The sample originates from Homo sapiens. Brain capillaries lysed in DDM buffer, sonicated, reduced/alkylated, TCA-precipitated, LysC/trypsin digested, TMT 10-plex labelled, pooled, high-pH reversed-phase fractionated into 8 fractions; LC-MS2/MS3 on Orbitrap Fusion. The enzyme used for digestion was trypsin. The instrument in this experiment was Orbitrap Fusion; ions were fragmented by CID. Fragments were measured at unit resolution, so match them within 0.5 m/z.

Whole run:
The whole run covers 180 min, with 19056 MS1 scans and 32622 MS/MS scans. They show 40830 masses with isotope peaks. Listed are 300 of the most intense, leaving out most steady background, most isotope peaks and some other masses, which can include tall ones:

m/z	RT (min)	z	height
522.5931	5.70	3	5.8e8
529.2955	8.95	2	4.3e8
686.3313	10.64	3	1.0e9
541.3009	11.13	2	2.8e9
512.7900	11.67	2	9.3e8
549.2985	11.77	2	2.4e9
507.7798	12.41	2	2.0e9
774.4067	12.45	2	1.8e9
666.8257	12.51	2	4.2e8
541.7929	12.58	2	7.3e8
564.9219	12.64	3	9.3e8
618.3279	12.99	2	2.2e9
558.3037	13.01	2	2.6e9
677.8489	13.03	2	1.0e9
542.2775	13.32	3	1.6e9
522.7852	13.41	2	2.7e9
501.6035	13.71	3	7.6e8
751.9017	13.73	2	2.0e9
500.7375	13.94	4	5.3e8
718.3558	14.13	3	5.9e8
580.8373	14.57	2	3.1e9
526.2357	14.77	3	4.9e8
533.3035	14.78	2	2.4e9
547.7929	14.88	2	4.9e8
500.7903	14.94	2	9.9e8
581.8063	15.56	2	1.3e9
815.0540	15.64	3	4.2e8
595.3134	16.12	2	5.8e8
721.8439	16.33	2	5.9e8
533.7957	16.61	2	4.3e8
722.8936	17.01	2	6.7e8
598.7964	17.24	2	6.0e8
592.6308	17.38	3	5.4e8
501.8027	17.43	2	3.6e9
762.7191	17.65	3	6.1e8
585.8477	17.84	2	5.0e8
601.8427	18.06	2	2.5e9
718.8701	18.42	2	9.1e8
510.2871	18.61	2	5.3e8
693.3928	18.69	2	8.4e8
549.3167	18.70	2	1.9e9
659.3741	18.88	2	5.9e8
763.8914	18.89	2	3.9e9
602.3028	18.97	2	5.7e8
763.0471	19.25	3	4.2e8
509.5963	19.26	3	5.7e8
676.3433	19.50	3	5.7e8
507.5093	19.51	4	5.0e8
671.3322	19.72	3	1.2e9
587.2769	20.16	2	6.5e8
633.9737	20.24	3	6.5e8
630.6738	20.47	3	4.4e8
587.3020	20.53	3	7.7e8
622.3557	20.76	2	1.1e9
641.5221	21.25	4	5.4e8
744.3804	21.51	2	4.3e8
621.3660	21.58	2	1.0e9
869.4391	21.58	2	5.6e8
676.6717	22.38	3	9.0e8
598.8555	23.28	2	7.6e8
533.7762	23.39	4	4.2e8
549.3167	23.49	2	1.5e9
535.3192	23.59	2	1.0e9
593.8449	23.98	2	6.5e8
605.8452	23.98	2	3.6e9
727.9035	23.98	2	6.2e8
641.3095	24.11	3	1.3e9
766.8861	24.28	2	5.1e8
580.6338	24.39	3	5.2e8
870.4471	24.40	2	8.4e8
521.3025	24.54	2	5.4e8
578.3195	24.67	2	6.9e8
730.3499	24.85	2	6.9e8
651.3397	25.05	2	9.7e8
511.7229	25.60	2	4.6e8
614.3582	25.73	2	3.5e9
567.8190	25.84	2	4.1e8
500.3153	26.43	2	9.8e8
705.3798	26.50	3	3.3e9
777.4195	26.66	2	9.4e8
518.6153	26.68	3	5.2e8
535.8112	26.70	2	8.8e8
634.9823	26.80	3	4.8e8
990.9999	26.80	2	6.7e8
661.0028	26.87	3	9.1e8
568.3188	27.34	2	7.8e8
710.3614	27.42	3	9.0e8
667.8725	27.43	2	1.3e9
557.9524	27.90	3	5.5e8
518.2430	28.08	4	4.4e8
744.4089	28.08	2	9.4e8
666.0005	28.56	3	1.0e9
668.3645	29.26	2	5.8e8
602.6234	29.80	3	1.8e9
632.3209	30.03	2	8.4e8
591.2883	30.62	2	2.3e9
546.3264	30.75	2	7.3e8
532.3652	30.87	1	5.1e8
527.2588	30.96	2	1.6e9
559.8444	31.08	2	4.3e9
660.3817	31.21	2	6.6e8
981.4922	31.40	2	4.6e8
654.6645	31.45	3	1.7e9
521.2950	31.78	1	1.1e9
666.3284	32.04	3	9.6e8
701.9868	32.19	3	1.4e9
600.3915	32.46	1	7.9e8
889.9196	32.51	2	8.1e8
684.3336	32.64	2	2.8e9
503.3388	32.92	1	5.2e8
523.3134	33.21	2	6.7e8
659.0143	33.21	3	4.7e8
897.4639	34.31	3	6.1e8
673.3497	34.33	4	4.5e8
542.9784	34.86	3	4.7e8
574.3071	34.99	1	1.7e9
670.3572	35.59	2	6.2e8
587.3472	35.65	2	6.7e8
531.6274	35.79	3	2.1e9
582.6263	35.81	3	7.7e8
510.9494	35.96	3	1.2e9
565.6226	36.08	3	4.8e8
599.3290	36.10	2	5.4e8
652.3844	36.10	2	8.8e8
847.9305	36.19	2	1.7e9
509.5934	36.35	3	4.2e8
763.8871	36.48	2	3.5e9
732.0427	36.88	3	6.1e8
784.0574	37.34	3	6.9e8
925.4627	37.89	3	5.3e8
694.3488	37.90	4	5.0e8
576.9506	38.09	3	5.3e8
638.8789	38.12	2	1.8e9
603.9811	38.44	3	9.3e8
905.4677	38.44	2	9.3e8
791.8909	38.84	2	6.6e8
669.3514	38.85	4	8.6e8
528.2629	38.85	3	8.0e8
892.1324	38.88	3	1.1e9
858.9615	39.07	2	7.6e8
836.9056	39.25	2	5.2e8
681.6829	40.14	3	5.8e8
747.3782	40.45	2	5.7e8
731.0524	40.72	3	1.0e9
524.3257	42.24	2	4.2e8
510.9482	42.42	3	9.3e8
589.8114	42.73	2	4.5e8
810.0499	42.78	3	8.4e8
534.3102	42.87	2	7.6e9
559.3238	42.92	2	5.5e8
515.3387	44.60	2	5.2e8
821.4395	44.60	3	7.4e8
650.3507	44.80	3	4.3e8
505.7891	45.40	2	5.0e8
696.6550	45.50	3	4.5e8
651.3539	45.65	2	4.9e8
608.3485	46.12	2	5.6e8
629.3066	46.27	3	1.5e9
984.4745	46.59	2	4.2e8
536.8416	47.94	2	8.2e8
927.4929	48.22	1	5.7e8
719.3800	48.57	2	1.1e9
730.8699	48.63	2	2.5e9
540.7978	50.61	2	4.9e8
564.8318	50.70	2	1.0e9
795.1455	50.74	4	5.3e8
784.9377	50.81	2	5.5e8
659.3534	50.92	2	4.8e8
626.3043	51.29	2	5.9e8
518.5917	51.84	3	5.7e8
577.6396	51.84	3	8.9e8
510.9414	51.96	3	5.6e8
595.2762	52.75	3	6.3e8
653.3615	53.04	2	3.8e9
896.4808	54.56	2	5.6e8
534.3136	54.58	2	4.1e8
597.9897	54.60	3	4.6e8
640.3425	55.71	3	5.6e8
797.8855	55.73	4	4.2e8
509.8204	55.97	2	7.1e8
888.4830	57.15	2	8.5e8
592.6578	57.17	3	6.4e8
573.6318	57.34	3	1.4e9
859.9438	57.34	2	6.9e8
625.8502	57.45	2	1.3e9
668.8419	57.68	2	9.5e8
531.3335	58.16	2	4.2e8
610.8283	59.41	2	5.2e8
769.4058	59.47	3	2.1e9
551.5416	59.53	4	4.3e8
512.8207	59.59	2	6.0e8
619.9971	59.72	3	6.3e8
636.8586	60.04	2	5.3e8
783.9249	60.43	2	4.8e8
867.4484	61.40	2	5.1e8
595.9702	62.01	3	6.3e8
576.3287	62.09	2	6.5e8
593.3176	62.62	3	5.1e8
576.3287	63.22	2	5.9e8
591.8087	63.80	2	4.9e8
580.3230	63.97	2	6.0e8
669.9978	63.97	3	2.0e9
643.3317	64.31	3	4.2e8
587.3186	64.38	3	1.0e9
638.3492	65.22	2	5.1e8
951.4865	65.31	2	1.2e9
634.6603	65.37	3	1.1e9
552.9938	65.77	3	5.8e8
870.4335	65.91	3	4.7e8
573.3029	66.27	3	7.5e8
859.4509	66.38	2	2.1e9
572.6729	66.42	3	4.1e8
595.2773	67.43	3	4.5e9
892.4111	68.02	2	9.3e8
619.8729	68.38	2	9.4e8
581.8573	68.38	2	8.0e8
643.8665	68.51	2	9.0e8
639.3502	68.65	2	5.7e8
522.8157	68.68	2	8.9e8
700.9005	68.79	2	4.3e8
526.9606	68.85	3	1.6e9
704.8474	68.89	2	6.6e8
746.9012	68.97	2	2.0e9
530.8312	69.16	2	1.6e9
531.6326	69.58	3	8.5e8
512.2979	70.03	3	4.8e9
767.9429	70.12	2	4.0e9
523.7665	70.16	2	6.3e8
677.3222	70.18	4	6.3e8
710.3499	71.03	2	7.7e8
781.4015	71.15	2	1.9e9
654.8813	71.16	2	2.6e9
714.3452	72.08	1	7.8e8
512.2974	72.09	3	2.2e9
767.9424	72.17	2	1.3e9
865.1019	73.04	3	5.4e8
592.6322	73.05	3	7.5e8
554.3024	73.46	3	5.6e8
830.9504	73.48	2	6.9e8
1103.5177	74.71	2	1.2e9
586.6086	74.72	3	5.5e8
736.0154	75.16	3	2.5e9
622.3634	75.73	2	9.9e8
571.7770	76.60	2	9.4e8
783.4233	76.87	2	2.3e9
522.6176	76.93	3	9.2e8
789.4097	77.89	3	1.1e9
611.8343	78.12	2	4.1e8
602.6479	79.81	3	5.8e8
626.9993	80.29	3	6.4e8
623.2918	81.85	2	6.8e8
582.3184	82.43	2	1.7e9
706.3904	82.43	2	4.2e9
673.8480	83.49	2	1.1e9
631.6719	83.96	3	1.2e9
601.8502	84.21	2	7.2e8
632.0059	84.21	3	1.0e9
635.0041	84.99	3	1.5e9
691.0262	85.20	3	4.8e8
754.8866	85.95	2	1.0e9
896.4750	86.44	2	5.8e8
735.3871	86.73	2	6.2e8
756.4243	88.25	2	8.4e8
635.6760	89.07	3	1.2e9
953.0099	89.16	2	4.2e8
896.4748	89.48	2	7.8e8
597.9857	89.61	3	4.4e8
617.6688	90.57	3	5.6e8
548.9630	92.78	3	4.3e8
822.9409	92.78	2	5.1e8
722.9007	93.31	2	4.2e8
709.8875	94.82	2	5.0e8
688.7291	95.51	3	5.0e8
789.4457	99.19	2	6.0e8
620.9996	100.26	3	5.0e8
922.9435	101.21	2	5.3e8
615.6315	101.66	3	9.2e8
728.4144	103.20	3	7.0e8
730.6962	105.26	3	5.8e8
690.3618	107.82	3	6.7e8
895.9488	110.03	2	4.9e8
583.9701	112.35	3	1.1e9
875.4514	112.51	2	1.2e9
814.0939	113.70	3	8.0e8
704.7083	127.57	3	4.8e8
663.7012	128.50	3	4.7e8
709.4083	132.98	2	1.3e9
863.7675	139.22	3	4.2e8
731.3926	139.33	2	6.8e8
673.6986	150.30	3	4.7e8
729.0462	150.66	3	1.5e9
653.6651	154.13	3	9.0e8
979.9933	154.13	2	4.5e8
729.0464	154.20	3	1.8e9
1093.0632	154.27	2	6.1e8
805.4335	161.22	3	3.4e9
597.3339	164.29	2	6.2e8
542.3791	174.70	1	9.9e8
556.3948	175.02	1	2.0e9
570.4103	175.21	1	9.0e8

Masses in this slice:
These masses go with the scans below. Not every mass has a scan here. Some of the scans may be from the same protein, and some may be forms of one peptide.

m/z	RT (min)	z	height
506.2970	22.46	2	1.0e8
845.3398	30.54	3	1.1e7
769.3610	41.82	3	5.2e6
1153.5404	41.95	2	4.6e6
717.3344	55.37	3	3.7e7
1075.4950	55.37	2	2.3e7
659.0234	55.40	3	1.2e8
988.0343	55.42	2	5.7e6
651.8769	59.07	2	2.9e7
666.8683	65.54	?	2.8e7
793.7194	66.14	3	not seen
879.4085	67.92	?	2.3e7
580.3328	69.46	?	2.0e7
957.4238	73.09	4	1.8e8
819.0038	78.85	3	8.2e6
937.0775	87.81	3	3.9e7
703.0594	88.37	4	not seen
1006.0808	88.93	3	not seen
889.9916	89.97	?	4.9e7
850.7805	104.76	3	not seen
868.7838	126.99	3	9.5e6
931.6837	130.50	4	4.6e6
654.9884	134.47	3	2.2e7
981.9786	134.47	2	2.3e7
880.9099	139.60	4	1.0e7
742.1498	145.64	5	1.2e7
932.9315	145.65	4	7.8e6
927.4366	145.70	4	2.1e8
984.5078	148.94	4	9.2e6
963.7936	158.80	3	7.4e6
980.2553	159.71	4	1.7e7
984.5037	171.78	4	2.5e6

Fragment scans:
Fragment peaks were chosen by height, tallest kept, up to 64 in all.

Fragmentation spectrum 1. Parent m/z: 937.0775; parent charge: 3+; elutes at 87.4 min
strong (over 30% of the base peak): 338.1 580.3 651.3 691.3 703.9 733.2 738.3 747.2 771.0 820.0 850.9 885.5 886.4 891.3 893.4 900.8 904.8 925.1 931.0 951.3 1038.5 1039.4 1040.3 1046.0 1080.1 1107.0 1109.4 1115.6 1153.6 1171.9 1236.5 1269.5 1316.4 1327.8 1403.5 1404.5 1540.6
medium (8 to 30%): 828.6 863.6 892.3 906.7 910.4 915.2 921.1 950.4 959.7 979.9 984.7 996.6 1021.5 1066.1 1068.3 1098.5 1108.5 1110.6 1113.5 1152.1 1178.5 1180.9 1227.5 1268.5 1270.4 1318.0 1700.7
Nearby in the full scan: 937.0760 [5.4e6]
Explained peaks: 338.1 (y2), 580.3 (y4), 651.3 (y5), 910.4 (y7), 1039.4 (y8), 1153.6 (y9), 1316.4 (y10), 1403.5 (y11), 1540.6 (y12), 771.0 (y12²⁺), 1700.7 (y13), 850.9 (y13²⁺), 886.4 (y14²⁺), 959.7 (y15²⁺), 691.3 (b4), 891.3 (b6), 1038.5 (b7), 1109.4 (b8), 1269.5 (b9), 703.9 (b10²⁺), 747.2 (b11²⁺), 828.6 (b12²⁺), 950.4 (b14²⁺), 1080.1 (b16²⁺), 1115.6 (b17²⁺), 1171.9 (b18²⁺), 1236.5 (b19²⁺), 1318.0 (b20²⁺), 738.3 (b11-H2O²⁺), 1227.5 (b19-H2O²⁺), 931.0 (prec-H2O³⁺), 1040.3 (y8+i), 1110.6 (b8+i), 1270.4 (b9+i), 1404.5 (y11+i)
Leading candidate: [TMT6plex]-AC[Carbamidomethyl]TEAEFAC[Carbamidomethyl]HSYNEC[Carbamidomethyl]VALEYR 0.99

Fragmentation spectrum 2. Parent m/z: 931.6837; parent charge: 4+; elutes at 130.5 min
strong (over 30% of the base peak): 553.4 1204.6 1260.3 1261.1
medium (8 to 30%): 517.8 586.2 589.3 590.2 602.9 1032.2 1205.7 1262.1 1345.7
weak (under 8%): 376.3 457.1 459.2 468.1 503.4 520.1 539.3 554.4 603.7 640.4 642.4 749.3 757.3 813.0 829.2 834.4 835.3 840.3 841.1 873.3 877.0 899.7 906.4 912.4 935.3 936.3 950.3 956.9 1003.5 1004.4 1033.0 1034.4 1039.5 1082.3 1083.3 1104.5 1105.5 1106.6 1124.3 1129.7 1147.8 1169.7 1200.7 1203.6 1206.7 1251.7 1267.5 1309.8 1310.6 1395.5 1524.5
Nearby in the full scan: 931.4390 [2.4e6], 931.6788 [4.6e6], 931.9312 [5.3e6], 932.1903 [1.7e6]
Explained peaks: 589.3 (y5), 749.3 (y6), 1124.3 (y9), 1003.5 (y17²⁺), 1032.2 (y18²⁺), 1082.3 (y19²⁺), 1260.3 (y22²⁺), 1309.8 (y23²⁺), 586.2 (b4), 935.3 (b7), 1034.4 (b8), 517.8 (b8²⁺), 1105.5 (b9), 553.4 (b9²⁺), 1204.6 (b10), 602.9 (b10²⁺), 590.2 (y5+i), 1106.6 (b9+i), 1205.7 (b10+i)
Leading candidate: [TMT6plex]-VSGISM[Oxidation]DVAVPEETGQDPALEVEQC[Carbamidomethyl]SC[Carbamidomethyl]PPGYR isolated at M+1 0.90

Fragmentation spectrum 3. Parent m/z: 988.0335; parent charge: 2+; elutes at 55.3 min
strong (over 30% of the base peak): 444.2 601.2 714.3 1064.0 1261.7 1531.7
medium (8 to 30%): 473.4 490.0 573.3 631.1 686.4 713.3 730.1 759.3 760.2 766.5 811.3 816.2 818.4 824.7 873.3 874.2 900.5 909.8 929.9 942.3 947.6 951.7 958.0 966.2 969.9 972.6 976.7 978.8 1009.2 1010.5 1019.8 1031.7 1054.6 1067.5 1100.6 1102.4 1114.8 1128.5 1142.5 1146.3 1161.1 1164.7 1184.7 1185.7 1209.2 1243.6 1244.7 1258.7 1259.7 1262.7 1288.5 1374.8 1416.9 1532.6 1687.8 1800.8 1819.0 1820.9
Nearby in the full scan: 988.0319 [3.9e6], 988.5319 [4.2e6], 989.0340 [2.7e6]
Explained peaks: 444.2 (y4), 873.3 (y8), 1010.5 (y9), 1067.5 (y10), 1164.7 (y11), 1261.7 (y12), 1374.8 (y13), 601.2 (b4), 714.3 (b5), 811.3 (b6), 1102.4 (b9), 1288.5 (b11), 1531.7 (b13), 766.5 (b13²⁺), 1687.8 (b15), 1800.8 (b16), 1243.6 (y12-H2O), 573.3 (a4), 686.4 (a5), 978.8 (prec-H2O²⁺), 1244.7 (y12-H2O+i), 1262.7 (y12+i), 1532.6 (b13+i)
Leading candidate: [TMT6plex]-EGGQLPPGHSVQDGVLR 0.99

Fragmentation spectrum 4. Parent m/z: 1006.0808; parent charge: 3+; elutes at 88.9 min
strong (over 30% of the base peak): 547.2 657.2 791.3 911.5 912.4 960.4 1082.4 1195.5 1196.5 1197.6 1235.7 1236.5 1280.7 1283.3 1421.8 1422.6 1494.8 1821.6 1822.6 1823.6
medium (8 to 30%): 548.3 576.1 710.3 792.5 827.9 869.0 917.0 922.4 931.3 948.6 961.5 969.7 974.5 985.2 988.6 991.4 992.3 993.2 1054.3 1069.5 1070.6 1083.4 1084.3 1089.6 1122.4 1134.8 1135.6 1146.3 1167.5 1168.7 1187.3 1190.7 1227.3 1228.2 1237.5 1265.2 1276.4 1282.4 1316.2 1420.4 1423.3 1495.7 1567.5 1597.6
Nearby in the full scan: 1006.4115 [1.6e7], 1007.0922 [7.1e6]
Explained peaks: 547.2 (y4), 1122.4 (y9), 1282.4 (y10), 710.3 (y11²⁺), 1821.6 (y15), 911.5 (y15²⁺), 791.3 (b5), 922.4 (b6), 1082.4 (b7), 1195.5 (b8), 1597.6 (b12), 1134.8 (b17²⁺), 1235.7 (b19²⁺), 1421.8 (b22²⁺), 1167.5 (a8), 548.3 (y4+i), 792.5 (b5+i), 1083.4 (b7+i), 1196.5 (b8+i), 1822.6 (y15+i)
Leading candidate: [TMT6plex]-C[Carbamidomethyl]VSTNMC[Carbamidomethyl]IPASFHC[Carbamidomethyl]DEESDC[Carbamidomethyl]PDR 0.99

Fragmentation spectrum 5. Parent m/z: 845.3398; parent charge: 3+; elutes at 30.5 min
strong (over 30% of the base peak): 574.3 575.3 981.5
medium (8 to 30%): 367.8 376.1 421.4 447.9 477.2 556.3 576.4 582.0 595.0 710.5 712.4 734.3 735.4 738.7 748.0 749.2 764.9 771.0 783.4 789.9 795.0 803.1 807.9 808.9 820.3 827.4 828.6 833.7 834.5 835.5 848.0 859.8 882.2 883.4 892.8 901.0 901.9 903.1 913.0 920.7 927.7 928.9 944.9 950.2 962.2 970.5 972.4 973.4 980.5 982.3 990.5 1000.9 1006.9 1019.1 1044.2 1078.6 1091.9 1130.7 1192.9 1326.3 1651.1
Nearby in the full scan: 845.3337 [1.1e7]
Explained peaks: 376.1 (y1), 477.2 (y2), 574.3 (y3), 734.3 (y4), 367.8 (y4²⁺), 913.0 (y13²⁺), 970.5 (y14²⁺), 1044.2 (y15²⁺), 447.9 (b4), 595.0 (b5), 901.0 (b15²⁺), 556.3 (y3-H2O), 575.3 (y3+i)
Leading candidate: C[Carbamidomethyl]DGDFDC[Carbamidomethyl]EDRTDEANC[Carbamidomethyl]PTK[TMT6plex] 0.99

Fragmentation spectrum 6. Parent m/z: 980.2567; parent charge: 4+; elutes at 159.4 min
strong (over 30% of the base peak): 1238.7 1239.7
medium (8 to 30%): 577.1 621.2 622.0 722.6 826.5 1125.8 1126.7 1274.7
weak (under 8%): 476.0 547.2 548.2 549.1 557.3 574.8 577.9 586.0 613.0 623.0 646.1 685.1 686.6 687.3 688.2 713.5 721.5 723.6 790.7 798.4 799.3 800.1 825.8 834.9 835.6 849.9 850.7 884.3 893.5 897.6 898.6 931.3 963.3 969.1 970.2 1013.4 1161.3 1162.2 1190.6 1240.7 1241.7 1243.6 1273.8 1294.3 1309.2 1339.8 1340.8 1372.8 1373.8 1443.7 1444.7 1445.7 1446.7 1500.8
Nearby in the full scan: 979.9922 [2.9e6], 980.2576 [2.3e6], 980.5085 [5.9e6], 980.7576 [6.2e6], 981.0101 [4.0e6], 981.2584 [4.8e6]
Explained peaks: 826.5 (y8), 1125.8 (y21²⁺), 1273.8 (y25²⁺), 798.4 (b5), 897.6 (b6), 1241.7 (b10), 621.2 (b10²⁺), 1372.8 (b11), 1443.7 (b12), 722.6 (b12²⁺), 799.3 (b5+i), 898.6 (b6+i), 1444.7 (b12+i)
Leading candidate: [TMT6plex]-QVEVIVDTGAMAPGAPQVQAEEAELTVEAGHTATLR 0.90

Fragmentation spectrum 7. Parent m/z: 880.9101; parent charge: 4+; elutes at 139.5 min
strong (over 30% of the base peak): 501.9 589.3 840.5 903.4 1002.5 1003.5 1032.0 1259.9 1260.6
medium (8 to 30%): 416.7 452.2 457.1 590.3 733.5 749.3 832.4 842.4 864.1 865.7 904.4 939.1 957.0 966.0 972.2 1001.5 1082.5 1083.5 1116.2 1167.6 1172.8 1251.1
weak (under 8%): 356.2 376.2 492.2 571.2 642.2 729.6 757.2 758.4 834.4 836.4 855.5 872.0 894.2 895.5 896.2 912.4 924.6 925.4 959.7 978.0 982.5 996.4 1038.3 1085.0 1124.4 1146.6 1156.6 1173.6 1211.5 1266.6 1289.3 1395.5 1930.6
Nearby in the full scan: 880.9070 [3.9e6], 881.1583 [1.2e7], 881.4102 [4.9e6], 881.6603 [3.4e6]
Explained peaks: 492.2 (y4), 589.3 (y5), 749.3 (y6), 836.4 (y7), 996.4 (y8), 1124.4 (y9), 939.1 (y16²⁺), 1032.0 (y18²⁺), 1082.5 (y19²⁺), 1211.5 (y21²⁺), 1259.9 (y22²⁺), 733.5 (b5), 832.4 (b6), 416.7 (b6²⁺), 903.4 (b7), 452.2 (b7²⁺), 1002.5 (b8), 501.9 (b8²⁺), 1085.0 (b19²⁺), 1251.1 (y22-H2O²⁺), 590.3 (y5+i), 904.4 (b7+i)
Leading candidate: [TMT6plex]-GISMDVAVPEETGQDPALEVEQC[Carbamidomethyl]SC[Carbamidomethyl]PPGYR 0.99

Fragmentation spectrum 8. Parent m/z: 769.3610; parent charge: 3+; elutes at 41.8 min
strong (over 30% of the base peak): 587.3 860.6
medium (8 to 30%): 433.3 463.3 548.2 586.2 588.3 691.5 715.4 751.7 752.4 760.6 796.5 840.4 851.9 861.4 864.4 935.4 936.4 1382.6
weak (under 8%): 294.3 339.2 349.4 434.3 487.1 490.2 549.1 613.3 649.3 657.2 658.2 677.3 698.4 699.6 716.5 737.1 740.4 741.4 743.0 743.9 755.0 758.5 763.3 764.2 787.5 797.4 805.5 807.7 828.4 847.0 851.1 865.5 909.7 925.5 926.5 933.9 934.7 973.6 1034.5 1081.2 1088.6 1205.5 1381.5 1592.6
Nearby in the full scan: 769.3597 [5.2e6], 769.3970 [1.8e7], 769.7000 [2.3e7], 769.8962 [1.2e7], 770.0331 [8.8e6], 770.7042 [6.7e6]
Explained peaks: 433.3 (y2), 490.2 (y3), 587.3 (y4), 294.3 (y4²⁺), 715.4 (y5), 828.4 (y6), 925.5 (y7), 463.3 (y7²⁺), 613.3 (y10²⁺), 764.2 (b6), 1081.2 (b9), 1381.5 (b12), 691.5 (b12²⁺), 796.5 (b14²⁺), 860.6 (b15²⁺), 698.4 (y5-NH3), 434.3 (y2+i), 588.3 (y4+i), 716.5 (y5+i), 926.5 (y7+i)
Leading candidate: RC[Carbamidomethyl]ESC[Carbamidomethyl]APGYEGNPIQPGGK[TMT6plex] 0.90

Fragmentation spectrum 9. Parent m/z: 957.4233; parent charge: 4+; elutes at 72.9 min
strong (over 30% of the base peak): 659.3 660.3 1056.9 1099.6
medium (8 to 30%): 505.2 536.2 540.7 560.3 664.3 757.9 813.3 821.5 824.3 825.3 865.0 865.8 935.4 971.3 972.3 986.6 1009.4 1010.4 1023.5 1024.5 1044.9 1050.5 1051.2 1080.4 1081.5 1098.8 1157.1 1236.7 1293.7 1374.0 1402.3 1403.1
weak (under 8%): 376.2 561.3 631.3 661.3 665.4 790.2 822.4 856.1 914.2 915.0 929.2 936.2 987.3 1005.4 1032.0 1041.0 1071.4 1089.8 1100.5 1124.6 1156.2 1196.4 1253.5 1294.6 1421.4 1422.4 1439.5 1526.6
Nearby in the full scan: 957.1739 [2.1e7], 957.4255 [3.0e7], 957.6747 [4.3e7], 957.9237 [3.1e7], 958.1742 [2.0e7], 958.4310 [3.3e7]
Explained peaks: 376.2 (y1), 536.2 (y2), 664.3 (y3), 824.3 (y4), 1009.4 (y6), 505.2 (y6²⁺), 1080.4 (y7), 821.5 (y12²⁺), 865.0 (y13²⁺), 986.6 (y16²⁺), 1050.5 (y17²⁺), 1098.8 (y18²⁺), 1236.7 (y20²⁺), 1293.7 (y21²⁺), 1402.3 (y23²⁺), 560.3 (b3), 659.3 (b4), 813.3 (b6), 1023.5 (b8), 757.9 (b12²⁺), 935.4 (y5-NH3), 1526.6 (y26-H2O²⁺), 631.3 (a4), 540.7 (y7²⁺ or b9²⁺), 1374.0 (y22²⁺ or b24²⁺), 561.3 (b3+i), 660.3 (b4+i), 665.4 (y3+i), 825.3 (y4+i), 1010.4 (y6+i), 1024.5 (b8+i), 1081.5 (y7+i)
Leading candidate: [TMT6plex]-DSQVPGPIGC[Carbamidomethyl]NC[Carbamidomethyl]DPQGSVSSQC[Carbamidomethyl]DAAGQC[Carbamidomethyl]QC[Carbamidomethyl]K[TMT6plex] isolated at M+1 0.80

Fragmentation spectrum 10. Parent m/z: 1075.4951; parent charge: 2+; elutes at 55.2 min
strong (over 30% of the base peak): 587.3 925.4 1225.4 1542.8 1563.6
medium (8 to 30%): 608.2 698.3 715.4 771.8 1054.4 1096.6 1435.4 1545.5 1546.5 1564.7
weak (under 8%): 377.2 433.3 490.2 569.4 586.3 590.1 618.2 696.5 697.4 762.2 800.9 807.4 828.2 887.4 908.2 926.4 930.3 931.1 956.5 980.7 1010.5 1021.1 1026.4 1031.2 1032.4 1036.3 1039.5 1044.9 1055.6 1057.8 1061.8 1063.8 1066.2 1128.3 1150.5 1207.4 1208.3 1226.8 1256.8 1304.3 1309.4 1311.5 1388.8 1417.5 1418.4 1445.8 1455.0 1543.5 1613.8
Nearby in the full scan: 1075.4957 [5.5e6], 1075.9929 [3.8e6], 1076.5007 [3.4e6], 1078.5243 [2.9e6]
Relative to scan 8, the neutral mass is about 156.09 Da lighter. Shared peaks include scan 8's y2, y3, y4, y5 and y7. Moved by the same mass: that scan's b6 to 608.2 (b5 here).
Explained peaks: 433.3 (y2), 490.2 (y3), 587.3 (y4), 715.4 (y5), 925.4 (y7), 1039.5 (y8), 1096.6 (y9), 1388.8 (y11), 1445.8 (y12), 1542.8 (y13), 771.8 (y13²⁺), 1613.8 (y14), 807.4 (y14²⁺), 887.4 (y15²⁺), 931.1 (y16²⁺), 377.2 (b3), 608.2 (b5), 762.2 (b7), 1054.4 (b9), 1435.4 (b13), 1563.6 (b14), 569.4 (y4-H2O), 697.4 (y5-H2O), 698.3 (y5-NH3), 590.1 (b5-H2O), 1036.3 (b9-H2O), 1304.3 (b12-H2O), 1417.5 (b13-H2O), 1545.5 (b14-H2O), 1546.5 (b14-NH3), 1026.4 (a9), 1225.4 (b11 or y10), 926.4 (y7+i), 1564.7 (b14+i)
Leading candidate: C[Carbamidomethyl]ESC[Carbamidomethyl]APGYEGNPIQPGGK[TMT6plex] 0.99

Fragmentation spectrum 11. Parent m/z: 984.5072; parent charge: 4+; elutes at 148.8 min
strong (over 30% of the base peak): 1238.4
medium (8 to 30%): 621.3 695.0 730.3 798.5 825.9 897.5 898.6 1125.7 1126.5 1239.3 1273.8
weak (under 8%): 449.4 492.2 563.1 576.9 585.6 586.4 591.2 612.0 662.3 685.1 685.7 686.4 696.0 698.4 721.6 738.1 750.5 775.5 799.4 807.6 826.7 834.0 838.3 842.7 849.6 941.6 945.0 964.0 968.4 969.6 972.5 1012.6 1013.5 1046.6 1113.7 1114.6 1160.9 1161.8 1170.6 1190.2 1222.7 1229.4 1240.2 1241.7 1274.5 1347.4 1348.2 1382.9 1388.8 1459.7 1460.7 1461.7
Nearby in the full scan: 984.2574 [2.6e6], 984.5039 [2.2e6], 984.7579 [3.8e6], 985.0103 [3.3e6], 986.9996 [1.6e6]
Explained peaks: 698.4 (y6), 1125.7 (y21²⁺), 1238.4 (y24²⁺), 825.9 (y24³⁺), 1273.8 (y25²⁺), 1347.4 (y26²⁺), 898.6 (y26³⁺), 798.5 (b5), 897.5 (b6), 1012.6 (b7), 1113.7 (b8), 1170.6 (b9), 1241.7 (b10), 621.3 (b10²⁺), 1388.8 (b11), 695.0 (b11²⁺), 1459.7 (b12), 730.3 (b12²⁺), 1013.5 (b7+i), 1114.6 (b8+i), 1460.7 (b12+i)
Leading candidate: [TMT6plex]-QVEVIVDTGAM[Oxidation]APGAPQVQAEEAELTVEAGHTATLR isolated at M+1 0.25; else [TMT6plex]-QVEVIVDTGAM[Oxidation]APGAPQVQ[Deamidated]AEEAELTVEAGHTATLR 0.10

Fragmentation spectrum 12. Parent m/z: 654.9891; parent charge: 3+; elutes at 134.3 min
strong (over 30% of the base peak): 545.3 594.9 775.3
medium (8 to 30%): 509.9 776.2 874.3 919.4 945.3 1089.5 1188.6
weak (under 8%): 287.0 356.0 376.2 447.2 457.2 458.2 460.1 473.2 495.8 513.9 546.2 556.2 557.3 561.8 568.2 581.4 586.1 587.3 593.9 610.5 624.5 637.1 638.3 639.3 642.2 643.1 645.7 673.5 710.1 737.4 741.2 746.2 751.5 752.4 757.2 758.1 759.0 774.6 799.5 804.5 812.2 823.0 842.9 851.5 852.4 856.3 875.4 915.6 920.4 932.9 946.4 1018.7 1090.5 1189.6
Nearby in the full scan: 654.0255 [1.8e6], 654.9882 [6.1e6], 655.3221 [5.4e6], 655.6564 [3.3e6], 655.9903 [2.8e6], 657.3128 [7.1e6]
Explained peaks: 775.3 (y7), 874.3 (y8), 945.3 (y9), 473.2 (b3), 804.5 (b6), 919.4 (b7), 509.9 (b8²⁺), 1089.5 (b9), 545.3 (b9²⁺), 1188.6 (b10), 594.9 (b10²⁺), 757.2 (y7-H2O), 776.2 (y7+i), 875.4 (y8+i), 920.4 (b7+i), 946.4 (y9+i), 1090.5 (b9+i), 1189.6 (b10+i)
Leading candidate: [TMT6plex]-VSGISMDVAVPEETGQD 0.99

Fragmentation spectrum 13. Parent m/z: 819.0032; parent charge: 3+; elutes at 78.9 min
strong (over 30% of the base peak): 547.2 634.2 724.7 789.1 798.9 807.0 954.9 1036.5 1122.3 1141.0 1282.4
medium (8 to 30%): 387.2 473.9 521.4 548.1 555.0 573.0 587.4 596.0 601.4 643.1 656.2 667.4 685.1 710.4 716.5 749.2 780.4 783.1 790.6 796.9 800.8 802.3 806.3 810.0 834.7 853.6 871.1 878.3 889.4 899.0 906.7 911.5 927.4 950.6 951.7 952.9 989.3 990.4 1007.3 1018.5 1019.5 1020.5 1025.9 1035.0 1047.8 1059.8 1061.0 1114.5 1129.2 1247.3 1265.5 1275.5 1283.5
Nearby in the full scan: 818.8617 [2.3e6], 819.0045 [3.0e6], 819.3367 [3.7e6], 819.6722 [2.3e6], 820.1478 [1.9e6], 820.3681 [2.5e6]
Against scan 4, the neutral mass is about 561.23 Da lighter. Shared peaks include scan 4's y4, y9, y10, y11²⁺ and y15²⁺. Moved by the same mass, divided by the ion's charge: scan 4's b8 to 634.2 (b3 here), b12 to 1036.5 (b7 here), b19²⁺ to 954.9 (b14²⁺ here), b22²⁺ to 1141.0 (b17²⁺ here).
Explained peaks: 387.2 (y3), 547.2 (y4), 749.2 (y6), 878.3 (y7), 1007.3 (y8), 1122.3 (y9), 1282.4 (y10), 710.4 (y11²⁺), 911.5 (y15²⁺), 1047.8 (y17²⁺), 634.2 (b3), 802.3 (b5), 889.4 (b6), 1036.5 (b7), 587.4 (b8²⁺), 667.4 (b9²⁺), 724.7 (b10²⁺), 789.1 (b11²⁺), 954.9 (b14²⁺), 1035.0 (b15²⁺), 1141.0 (b17²⁺), 989.3 (y8-H2O), 780.4 (b11-H2O²⁺), 1025.9 (b15-H2O²⁺), 548.1 (y4+i), 990.4 (y8-H2O+i), 1283.5 (y10+i)
Leading candidate: [TMT6plex]-MC[Carbamidomethyl]IPASFHC[Carbamidomethyl]DEESDC[Carbamidomethyl]PDR 0.99

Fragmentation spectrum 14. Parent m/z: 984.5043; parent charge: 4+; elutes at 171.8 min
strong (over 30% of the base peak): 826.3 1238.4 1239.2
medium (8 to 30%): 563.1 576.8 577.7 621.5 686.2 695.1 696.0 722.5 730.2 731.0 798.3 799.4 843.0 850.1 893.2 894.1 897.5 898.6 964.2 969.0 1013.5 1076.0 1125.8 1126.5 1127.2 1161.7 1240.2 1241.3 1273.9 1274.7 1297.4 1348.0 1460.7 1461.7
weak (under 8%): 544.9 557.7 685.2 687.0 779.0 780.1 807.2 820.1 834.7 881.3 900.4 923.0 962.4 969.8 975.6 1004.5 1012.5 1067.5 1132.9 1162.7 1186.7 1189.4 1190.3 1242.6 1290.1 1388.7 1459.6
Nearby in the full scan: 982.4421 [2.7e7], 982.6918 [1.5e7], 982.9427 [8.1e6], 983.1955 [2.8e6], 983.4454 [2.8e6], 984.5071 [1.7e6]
Explained peaks: 826.3 (y8), 1125.8 (y21²⁺), 1189.4 (y23²⁺), 1238.4 (y24²⁺), 1273.9 (y25²⁺), 898.6 (y26³⁺), 685.2 (b4), 798.3 (b5), 897.5 (b6), 1012.5 (b7), 1388.7 (b11), 1459.6 (b12), 799.4 (b5+i)
Leading candidate: [TMT6plex]-QVEVIVDTGAM[Oxidation]APGAPQVQAEEAELTVEAGHTATLR isolated at M+1 0.50; else [TMT6plex]-QVEVIVDTGAM[Oxidation]APGAPQVQ[Deamidated]AEEAELTVEAGHTATLR 0.20; else [TMT6plex]-QVEVIVDTGAMAP[Oxidation]GAPQVQ[Deamidated]AEEAELTVEAGHTATLR 0.10

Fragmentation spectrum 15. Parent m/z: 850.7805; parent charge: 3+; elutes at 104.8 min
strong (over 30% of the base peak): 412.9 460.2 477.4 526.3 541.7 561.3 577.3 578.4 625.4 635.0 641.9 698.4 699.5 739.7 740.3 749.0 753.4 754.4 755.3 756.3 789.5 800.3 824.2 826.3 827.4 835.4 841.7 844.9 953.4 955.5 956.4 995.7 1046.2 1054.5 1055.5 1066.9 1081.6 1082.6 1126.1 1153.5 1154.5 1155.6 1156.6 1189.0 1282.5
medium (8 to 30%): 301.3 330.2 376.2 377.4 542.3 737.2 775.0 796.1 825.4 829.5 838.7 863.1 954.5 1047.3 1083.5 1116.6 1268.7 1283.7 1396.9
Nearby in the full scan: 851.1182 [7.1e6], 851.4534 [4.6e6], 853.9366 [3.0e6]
Explained peaks: 460.2 (y4), 561.3 (y5), 698.4 (y6), 755.3 (y7), 826.3 (y8), 955.5 (y9), 1054.5 (y10), 1155.6 (y11), 1268.7 (y12), 635.0 (y12²⁺), 1126.1 (y21²⁺), 301.3 (b1), 526.3 (b3), 625.4 (b4), 753.4 (b5), 377.4 (b5²⁺), 824.2 (b6), 953.4 (b7), 1082.6 (b8), 1153.5 (b9), 1282.5 (b10), 749.0 (b12²⁺), 863.1 (b14²⁺), 995.7 (b17²⁺), 1046.2 (b18²⁺), 1081.6 (b19²⁺), 1189.0 (b21²⁺), 1116.6 (y21-H2O²⁺), 789.5 (b13-H2O²⁺), 844.9 (prec-H2O³⁺), 754.4 (b5+i), 825.4 (b6+i), 827.4 (y8+i), 954.5 (b7+i), 956.4 (y9+i), 1055.5 (y10+i), 1083.5 (b8+i), 1283.7 (b10+i)
Leading candidate: [TMT6plex]-APQVQAEEAELTVEAGHTATLR 0.99

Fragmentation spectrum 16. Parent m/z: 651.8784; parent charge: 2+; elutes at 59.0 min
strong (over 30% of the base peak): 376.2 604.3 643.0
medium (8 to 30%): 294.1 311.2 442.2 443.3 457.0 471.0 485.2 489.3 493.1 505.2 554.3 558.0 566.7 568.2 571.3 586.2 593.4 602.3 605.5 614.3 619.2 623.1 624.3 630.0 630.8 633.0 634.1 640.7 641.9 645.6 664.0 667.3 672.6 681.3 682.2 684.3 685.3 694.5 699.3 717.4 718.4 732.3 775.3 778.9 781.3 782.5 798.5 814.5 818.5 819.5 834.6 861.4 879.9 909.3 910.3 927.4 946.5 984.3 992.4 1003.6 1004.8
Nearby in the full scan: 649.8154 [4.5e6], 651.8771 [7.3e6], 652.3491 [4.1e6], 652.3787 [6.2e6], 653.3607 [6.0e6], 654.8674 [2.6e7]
Explained peaks: 376.2 (y1), 489.3 (y2), 604.3 (y3), 717.4 (y4), 818.5 (y5), 946.5 (y6), 1003.6 (y7), 566.7 (y8²⁺), 602.3 (y9²⁺), 485.2 (b5), 586.2 (b6), 699.3 (b7), 927.4 (b9), 568.2 (b6-H2O), 681.3 (b7-H2O), 643.0 (prec-H2O²⁺), 605.5 (y3+i), 682.2 (b7-H2O+i), 718.4 (y4+i), 819.5 (y5+i), 1004.8 (y7+i)
Leading candidate: VAEGQTLDLK[TMT6plex] 0.99

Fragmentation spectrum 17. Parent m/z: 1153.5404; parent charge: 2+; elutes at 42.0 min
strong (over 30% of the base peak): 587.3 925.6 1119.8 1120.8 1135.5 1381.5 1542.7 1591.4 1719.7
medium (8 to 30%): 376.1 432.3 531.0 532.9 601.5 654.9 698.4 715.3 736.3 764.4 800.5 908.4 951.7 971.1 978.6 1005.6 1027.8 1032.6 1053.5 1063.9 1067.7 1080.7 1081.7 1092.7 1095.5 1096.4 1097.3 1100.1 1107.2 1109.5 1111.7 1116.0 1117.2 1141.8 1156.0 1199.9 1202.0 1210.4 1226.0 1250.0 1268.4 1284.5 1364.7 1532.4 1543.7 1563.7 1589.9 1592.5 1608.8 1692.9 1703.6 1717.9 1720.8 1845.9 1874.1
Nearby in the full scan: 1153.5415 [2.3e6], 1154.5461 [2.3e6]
The same neutral mass as scan 8, at another charge and at about the same time. The peaks in common include that scan's b6, b12, y4, y5 and y7.
Explained peaks: 376.1 (y1), 587.3 (y4), 715.3 (y5), 925.6 (y7), 1542.7 (y13), 764.4 (b6), 1210.4 (b10), 1381.5 (b12), 1591.4 (b14), 1719.7 (b15), 698.4 (y5-NH3), 908.4 (y7-NH3), 736.3 (a6), 1563.7 (a14), 1543.7 (y13+i), 1592.5 (b14+i), 1720.8 (b15+i)
Leading candidate: RC[Carbamidomethyl]ESC[Carbamidomethyl]APGYEGNPIQPGGK[TMT6plex] 0.99

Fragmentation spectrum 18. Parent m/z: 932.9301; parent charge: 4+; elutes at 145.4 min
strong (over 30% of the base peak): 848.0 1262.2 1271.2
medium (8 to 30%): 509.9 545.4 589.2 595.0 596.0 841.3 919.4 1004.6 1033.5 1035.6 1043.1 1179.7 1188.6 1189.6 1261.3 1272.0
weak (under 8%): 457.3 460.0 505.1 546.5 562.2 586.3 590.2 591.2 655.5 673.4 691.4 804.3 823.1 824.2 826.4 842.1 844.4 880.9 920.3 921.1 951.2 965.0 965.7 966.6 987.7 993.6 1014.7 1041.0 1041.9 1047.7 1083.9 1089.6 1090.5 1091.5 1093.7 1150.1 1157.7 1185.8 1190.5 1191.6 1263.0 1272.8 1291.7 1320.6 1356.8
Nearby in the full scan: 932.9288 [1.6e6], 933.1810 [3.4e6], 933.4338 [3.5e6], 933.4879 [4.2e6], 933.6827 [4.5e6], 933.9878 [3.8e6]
Explained peaks: 589.2 (y5), 1043.1 (y18²⁺), 1093.7 (y19²⁺), 1271.2 (y22²⁺), 1320.6 (y23²⁺), 586.3 (b4), 673.4 (b5), 804.3 (b6), 919.4 (b7), 509.9 (b8²⁺), 1089.6 (b9), 545.4 (b9²⁺), 1188.6 (b10), 595.0 (b10²⁺), 1262.2 (y22-H2O²⁺), 920.3 (b7+i), 1090.5 (b9+i), 1189.6 (b10+i)
Leading candidate: [TMT6plex]-VSGISMDVAVPEETGQDPALEVEQC[Carbamidomethyl]SC[Carbamidomethyl]PPGYR + a sodium ion in place of a proton (+21.982 Da) (site open) 0.40

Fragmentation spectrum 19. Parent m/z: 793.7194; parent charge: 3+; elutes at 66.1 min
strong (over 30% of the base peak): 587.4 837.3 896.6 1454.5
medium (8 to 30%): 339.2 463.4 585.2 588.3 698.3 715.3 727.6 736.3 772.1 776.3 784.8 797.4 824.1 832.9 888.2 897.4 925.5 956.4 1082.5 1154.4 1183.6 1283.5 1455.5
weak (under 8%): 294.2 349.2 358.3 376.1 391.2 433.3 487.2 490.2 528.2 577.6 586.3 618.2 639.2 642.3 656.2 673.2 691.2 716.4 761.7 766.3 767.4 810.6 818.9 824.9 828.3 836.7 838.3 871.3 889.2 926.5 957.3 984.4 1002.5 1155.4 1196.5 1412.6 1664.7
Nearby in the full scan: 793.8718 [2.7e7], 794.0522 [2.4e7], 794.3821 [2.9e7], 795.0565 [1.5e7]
Compared with scan 10, the neutral mass is about 229.16 Da heavier. Recurring here: that scan's y2, y3, y4, y5, y7 and y13²⁺. Moved by the same mass: scan 10's b5 to 837.3, b9 to 1283.5, b13 to 1664.7.
Explained peaks: 376.1 (y1), 433.3 (y2), 490.2 (y3), 587.4 (y4), 294.2 (y4²⁺), 715.3 (y5), 828.3 (y6), 925.5 (y7), 463.4 (y7²⁺), 772.1 (y13²⁺), 766.3 (b4), 837.3 (b5), 1154.4 (b8), 1283.5 (b9), 642.3 (b9²⁺), 1454.5 (b11), 727.6 (b11²⁺), 776.3 (b12²⁺), 1664.7 (b13), 832.9 (b13²⁺), 896.6 (b14²⁺), 1002.5 (b17²⁺), 698.3 (y5-NH3), 588.3 (y4+i), 716.4 (y5+i), 838.3 (b5+i), 926.5 (y7+i), 1155.4 (b8+i), 1455.5 (b11+i)
Leading candidate: [TMT6plex]-C[Carbamidomethyl]ESC[Carbamidomethyl]APGYEGNPIQPGGK[TMT6plex] 0.99

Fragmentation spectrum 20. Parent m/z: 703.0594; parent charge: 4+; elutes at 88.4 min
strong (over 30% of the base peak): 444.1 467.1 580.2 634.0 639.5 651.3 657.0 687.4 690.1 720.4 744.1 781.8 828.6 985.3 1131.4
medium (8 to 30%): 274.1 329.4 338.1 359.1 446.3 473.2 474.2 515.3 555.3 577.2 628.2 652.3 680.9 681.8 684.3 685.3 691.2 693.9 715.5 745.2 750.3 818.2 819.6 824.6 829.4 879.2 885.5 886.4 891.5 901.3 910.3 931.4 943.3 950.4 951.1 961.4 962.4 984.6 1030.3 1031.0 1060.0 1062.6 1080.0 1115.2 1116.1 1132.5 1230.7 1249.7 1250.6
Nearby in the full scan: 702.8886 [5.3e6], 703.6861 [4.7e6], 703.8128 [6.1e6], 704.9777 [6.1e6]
Same neutral mass as scan 1, at another charge. The peaks in common include that scan's b12²⁺, b14²⁺, b16²⁺, y2, y4, y5, y7 and y14²⁺.
Explained peaks: 338.1 (y2), 467.1 (y3), 580.2 (y4), 651.3 (y5), 750.3 (y6), 910.3 (y7), 577.2 (y9²⁺), 886.4 (y14²⁺), 1060.0 (y17²⁺), 828.6 (b12²⁺), 950.4 (b14²⁺), 1030.3 (b15²⁺), 1080.0 (b16²⁺), 652.3 (y5+i)
Leading candidate: [TMT6plex]-AC[Carbamidomethyl]TEAEFAC[Carbamidomethyl]HSYNEC[Carbamidomethyl]VALEYR 0.99

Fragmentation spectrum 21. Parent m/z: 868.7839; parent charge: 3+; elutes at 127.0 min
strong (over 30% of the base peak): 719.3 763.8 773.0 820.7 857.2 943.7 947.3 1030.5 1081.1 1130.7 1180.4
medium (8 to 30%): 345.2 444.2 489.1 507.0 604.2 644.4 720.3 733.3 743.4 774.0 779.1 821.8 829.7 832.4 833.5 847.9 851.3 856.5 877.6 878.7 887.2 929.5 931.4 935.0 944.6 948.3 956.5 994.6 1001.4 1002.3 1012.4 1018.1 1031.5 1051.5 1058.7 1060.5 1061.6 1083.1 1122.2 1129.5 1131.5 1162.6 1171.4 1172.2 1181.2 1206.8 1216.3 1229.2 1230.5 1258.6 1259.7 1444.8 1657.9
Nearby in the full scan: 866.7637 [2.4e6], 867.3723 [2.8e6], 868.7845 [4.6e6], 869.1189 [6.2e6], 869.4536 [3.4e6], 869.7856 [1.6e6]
Explained peaks: 345.2 (y3), 444.2 (y4), 604.2 (y5), 719.3 (y6), 832.4 (y7), 947.3 (y8), 1060.5 (y9), 733.3 (b5), 931.4 (b7), 1030.5 (b8), 1129.5 (b9), 1258.6 (b10), 773.0 (b13²⁺), 1657.9 (b14), 829.7 (b14²⁺), 887.2 (b15²⁺), 943.7 (b16²⁺), 1001.4 (b17²⁺), 1081.1 (b18²⁺), 1130.7 (b19²⁺), 1180.4 (b20²⁺), 763.8 (b13-H2O²⁺), 820.7 (b14-H2O²⁺), 1206.8 (b21-H2O²⁺), 720.3 (y6+i), 833.5 (y7+i), 948.3 (y8+i), 1031.5 (b8+i), 1061.6 (y9+i)
Leading candidate: [TMT6plex]-IESSSPTVVEGQTLDLN[Deamidated]C[Carbamidomethyl]VVAR 0.99

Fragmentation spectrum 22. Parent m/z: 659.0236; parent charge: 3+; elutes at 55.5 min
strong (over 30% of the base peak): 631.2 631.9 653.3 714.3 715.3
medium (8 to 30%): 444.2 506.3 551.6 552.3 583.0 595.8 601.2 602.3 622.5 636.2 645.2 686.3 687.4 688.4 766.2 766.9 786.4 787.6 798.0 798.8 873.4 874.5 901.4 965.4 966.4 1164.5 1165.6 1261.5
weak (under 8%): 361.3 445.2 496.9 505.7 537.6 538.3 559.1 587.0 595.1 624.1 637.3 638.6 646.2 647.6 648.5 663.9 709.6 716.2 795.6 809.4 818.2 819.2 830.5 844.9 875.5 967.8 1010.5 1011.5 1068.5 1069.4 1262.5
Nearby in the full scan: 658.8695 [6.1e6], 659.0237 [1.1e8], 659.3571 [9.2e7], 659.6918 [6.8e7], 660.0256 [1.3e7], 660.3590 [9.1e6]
The same neutral mass as scan 3, at another charge and at about the same time. Shared peaks include that scan's b4, b5, b13²⁺, y4, y8, y9, y11 and y12.
Explained peaks: 444.2 (y4), 687.4 (y6), 786.4 (y7), 873.4 (y8), 1010.5 (y9), 505.7 (y9²⁺), 1164.5 (y11), 583.0 (y11²⁺), 1261.5 (y12), 631.2 (y12²⁺), 809.4 (y16²⁺), 601.2 (b4), 714.3 (b5), 965.4 (b8), 551.6 (b9²⁺), 595.8 (b10²⁺), 645.2 (b11²⁺), 766.2 (b13²⁺), 901.4 (b16²⁺), 622.5 (y12-H2O²⁺), 686.3 (a5), 636.2 (b11-NH3²⁺ or b11-H2O²⁺), 653.3 (prec-H2O³⁺), 715.3 (b5+i), 1011.5 (y9+i), 1262.5 (y12+i)
Leading candidate: [TMT6plex]-EGGQLPPGHSVQDGVLR 0.99

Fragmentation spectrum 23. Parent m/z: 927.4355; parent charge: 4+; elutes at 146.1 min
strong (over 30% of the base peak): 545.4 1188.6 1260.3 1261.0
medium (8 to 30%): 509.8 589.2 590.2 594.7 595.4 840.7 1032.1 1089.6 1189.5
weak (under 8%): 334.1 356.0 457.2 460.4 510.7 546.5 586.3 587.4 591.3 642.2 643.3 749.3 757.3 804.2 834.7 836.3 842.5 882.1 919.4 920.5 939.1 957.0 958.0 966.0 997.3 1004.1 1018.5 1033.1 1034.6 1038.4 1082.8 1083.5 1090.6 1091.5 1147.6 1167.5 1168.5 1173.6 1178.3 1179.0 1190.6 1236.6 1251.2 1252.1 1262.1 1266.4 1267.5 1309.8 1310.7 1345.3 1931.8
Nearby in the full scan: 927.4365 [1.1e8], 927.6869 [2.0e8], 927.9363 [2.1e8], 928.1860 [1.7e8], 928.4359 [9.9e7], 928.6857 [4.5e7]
Relative to scan 7, this peptide measures about 186.10 Da heavier. Recurring here: scan 7's y5, y6, y7, y18²⁺ and y22²⁺. Moved by the same mass, divided by the ion's charge: that scan's b5 to 919.4 (b7 here), b6 to 1018.5 (b8 here), b6²⁺ to 509.8 (b8²⁺ here), b7 to 1089.6 (b9 here), b7²⁺ to 545.4 (b9²⁺ here).
Explained peaks: 589.2 (y5), 749.3 (y6), 836.3 (y7), 882.1 (y15²⁺), 1032.1 (y18²⁺), 1260.3 (y22²⁺), 1345.3 (y24²⁺), 586.3 (b4), 919.4 (b7), 1018.5 (b8), 509.8 (b8²⁺), 1089.6 (b9), 545.4 (b9²⁺), 1188.6 (b10), 594.7 (b10²⁺), 587.4 (b4+i), 590.2 (y5+i), 920.5 (b7+i), 1090.6 (b9+i), 1189.5 (b10+i)
Leading candidate: [TMT6plex]-VSGISMDVAVPEETGQDPALEVEQC[Carbamidomethyl]SC[Carbamidomethyl]PPGYR 0.90

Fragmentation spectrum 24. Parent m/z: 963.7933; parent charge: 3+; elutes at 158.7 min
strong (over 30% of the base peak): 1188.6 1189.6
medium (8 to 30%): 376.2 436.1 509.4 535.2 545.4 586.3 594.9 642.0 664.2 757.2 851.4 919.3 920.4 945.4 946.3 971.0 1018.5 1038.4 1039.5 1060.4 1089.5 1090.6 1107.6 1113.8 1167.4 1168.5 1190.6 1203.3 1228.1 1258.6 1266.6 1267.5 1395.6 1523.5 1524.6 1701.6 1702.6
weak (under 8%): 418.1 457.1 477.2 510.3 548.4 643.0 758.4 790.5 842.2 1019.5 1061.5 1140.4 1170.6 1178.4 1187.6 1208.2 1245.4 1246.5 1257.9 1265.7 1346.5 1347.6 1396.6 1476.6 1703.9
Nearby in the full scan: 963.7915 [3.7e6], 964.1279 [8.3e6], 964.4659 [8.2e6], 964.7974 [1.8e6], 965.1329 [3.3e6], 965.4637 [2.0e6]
Relative to scan 23, this peptide measures about 817.35 Da lighter. Recurring here: that scan's b4, b7, b8, b9, b9²⁺ and b10²⁺.
Explained peaks: 436.1 (y3), 535.2 (y4), 664.2 (y5), 945.4 (y8), 1060.4 (y9), 1245.4 (y11), 1346.5 (y12), 1701.6 (y15), 586.3 (b4), 919.3 (b7), 1018.5 (b8), 1089.5 (b9), 545.4 (b9²⁺), 594.9 (b10²⁺), 851.4 (b15²⁺), 1113.8 (b20²⁺), 418.1 (y3-H2O), 1170.6 (b10-H2O), 1188.6 (b10 or y10), 946.3 (y8+i), 1019.5 (b8+i), 1090.6 (b9+i), 1246.5 (y11+i), 1702.6 (y15+i)
Leading candidate: [TMT6plex]-VSGISMDVAVPEETGQDPALEVEQC[Carbamidomethyl] 0.99

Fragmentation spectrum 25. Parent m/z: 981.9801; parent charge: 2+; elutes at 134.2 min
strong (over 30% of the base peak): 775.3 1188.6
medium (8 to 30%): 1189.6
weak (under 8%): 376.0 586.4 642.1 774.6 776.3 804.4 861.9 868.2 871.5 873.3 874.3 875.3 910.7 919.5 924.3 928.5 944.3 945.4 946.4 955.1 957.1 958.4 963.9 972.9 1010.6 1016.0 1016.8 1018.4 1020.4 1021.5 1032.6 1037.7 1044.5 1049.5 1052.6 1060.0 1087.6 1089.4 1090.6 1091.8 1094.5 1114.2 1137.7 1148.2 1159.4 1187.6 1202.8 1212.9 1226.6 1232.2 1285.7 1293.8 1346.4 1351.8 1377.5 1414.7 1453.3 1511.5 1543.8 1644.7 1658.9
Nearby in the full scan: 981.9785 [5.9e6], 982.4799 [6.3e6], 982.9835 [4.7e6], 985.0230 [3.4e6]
The same neutral mass as scan 12, in a different charge state and at about the same time. Shared peaks include that scan's b6, b9, b10, y7, y8 and y9.
Explained peaks: 775.3 (y7), 874.3 (y8), 945.4 (y9), 1159.4 (y11), 804.4 (b6), 1018.4 (b8), 1089.4 (b9), 1188.6 (b10), 928.5 (y9-NH3), 875.3 (y8+i), 946.4 (y9+i), 1090.6 (b9+i), 1189.6 (b10+i)
Leading candidate: [TMT6plex]-VSGISMDVAVPEETGQD 0.99

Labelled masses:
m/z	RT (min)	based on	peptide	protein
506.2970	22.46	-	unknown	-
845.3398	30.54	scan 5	C[Carbamidomethyl]DGDFDC[Carbamidomethyl]EDRTDEANC[Carbamidomethyl]PTK[TMT6plex]	HSPG2
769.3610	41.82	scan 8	RC[Carbamidomethyl]ESC[Carbamidomethyl]APGYEGNPIQPGGK[TMT6plex]	HSPG2
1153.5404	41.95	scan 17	RC[Carbamidomethyl]ESC[Carbamidomethyl]APGYEGNPIQPGGK[TMT6plex]	HSPG2
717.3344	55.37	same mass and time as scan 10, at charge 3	C[Carbamidomethyl]ESC[Carbamidomethyl]APGYEGNPIQPGGK[TMT6plex]	HSPG2
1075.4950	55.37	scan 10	C[Carbamidomethyl]ESC[Carbamidomethyl]APGYEGNPIQPGGK[TMT6plex]	HSPG2
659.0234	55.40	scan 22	[TMT6plex]-EGGQLPPGHSVQDGVLR	HSPG2
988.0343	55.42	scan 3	[TMT6plex]-EGGQLPPGHSVQDGVLR	HSPG2
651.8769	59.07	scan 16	VAEGQTLDLK[TMT6plex]	HSPG2
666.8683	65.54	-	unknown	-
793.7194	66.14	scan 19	[TMT6plex]-C[Carbamidomethyl]ESC[Carbamidomethyl]APGYEGNPIQPGGK[TMT6plex]	HSPG2
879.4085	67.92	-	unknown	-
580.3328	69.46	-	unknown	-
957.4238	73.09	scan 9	[TMT6plex]-DSQVPGPIGC[Carbamidomethyl]NC[Carbamidomethyl]DPQGSVSSQC[Carbamidomethyl]DAAGQC[Carbamidomethyl]QC[Carbamidomethyl]K[TMT6plex] isolated at M+1 (uncertain)	HSPG2, if the peptide is right
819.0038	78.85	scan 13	[TMT6plex]-MC[Carbamidomethyl]IPASFHC[Carbamidomethyl]DEESDC[Carbamidomethyl]PDR	HSPG2
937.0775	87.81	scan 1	[TMT6plex]-AC[Carbamidomethyl]TEAEFAC[Carbamidomethyl]HSYNEC[Carbamidomethyl]VALEYR	HSPG2
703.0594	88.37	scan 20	[TMT6plex]-AC[Carbamidomethyl]TEAEFAC[Carbamidomethyl]HSYNEC[Carbamidomethyl]VALEYR	HSPG2
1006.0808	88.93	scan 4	[TMT6plex]-C[Carbamidomethyl]VSTNMC[Carbamidomethyl]IPASFHC[Carbamidomethyl]DEESDC[Carbamidomethyl]PDR	HSPG2
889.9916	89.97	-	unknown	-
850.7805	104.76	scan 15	[TMT6plex]-APQVQAEEAELTVEAGHTATLR	HSPG2
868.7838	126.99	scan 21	[TMT6plex]-IESSSPTVVEGQTLDLN[Deamidated]C[Carbamidomethyl]VVAR	HSPG2
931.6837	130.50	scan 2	[TMT6plex]-VSGISM[Oxidation]DVAVPEETGQDPALEVEQC[Carbamidomethyl]SC[Carbamidomethyl]PPGYR isolated at M+1	HSPG2
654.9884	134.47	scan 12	[TMT6plex]-VSGISMDVAVPEETGQD	HSPG2
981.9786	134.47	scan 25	[TMT6plex]-VSGISMDVAVPEETGQD	HSPG2
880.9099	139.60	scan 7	[TMT6plex]-GISMDVAVPEETGQDPALEVEQC[Carbamidomethyl]SC[Carbamidomethyl]PPGYR	HSPG2
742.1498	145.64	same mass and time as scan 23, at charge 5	[TMT6plex]-VSGISMDVAVPEETGQDPALEVEQC[Carbamidomethyl]SC[Carbamidomethyl]PPGYR	HSPG2
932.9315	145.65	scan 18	[TMT6plex]-VSGISMDVAVPEETGQDPALEVEQC[Carbamidomethyl]SC[Carbamidomethyl]PPGYR, carrying a sodium ion in place of a proton (+21.982 Da) at an undetermined site (only a guess)	HSPG2, if the peptide is right
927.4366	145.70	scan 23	[TMT6plex]-VSGISMDVAVPEETGQDPALEVEQC[Carbamidomethyl]SC[Carbamidomethyl]PPGYR	HSPG2
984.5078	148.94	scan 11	[TMT6plex]-QVEVIVDTGAM[Oxidation]APGAPQVQAEEAELTVEAGHTATLR isolated at M+1 (only a guess)	HSPG2, if the peptide is right
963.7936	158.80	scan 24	[TMT6plex]-VSGISMDVAVPEETGQDPALEVEQC[Carbamidomethyl]	HSPG2
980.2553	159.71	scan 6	[TMT6plex]-QVEVIVDTGAMAPGAPQVQAEEAELTVEAGHTATLR	HSPG2
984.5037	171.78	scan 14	[TMT6plex]-QVEVIVDTGAM[Oxidation]APGAPQVQAEEAELTVEAGHTATLR isolated at M+1 (uncertain)	HSPG2, if the peptide is right

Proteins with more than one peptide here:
- Scans 1, 2, 3, 4, 5, 6, 7, 8, 10, 12, 13, 15, 16, 17, 19, 20, 21, 22, 23, 24 and 25: 15 peptides of Basement membrane-specific heparan sulfate proteoglycan core protein (HSPG2, P98160). These scans cover residues 198-218, 344-362, 375-397, 850-868, 1102-1133, 2634-2655, 2838-2847, 3197-3232 and 3436-3452 of its 4391 residues. Scans 9, 11, 14 and 18 may belong here too.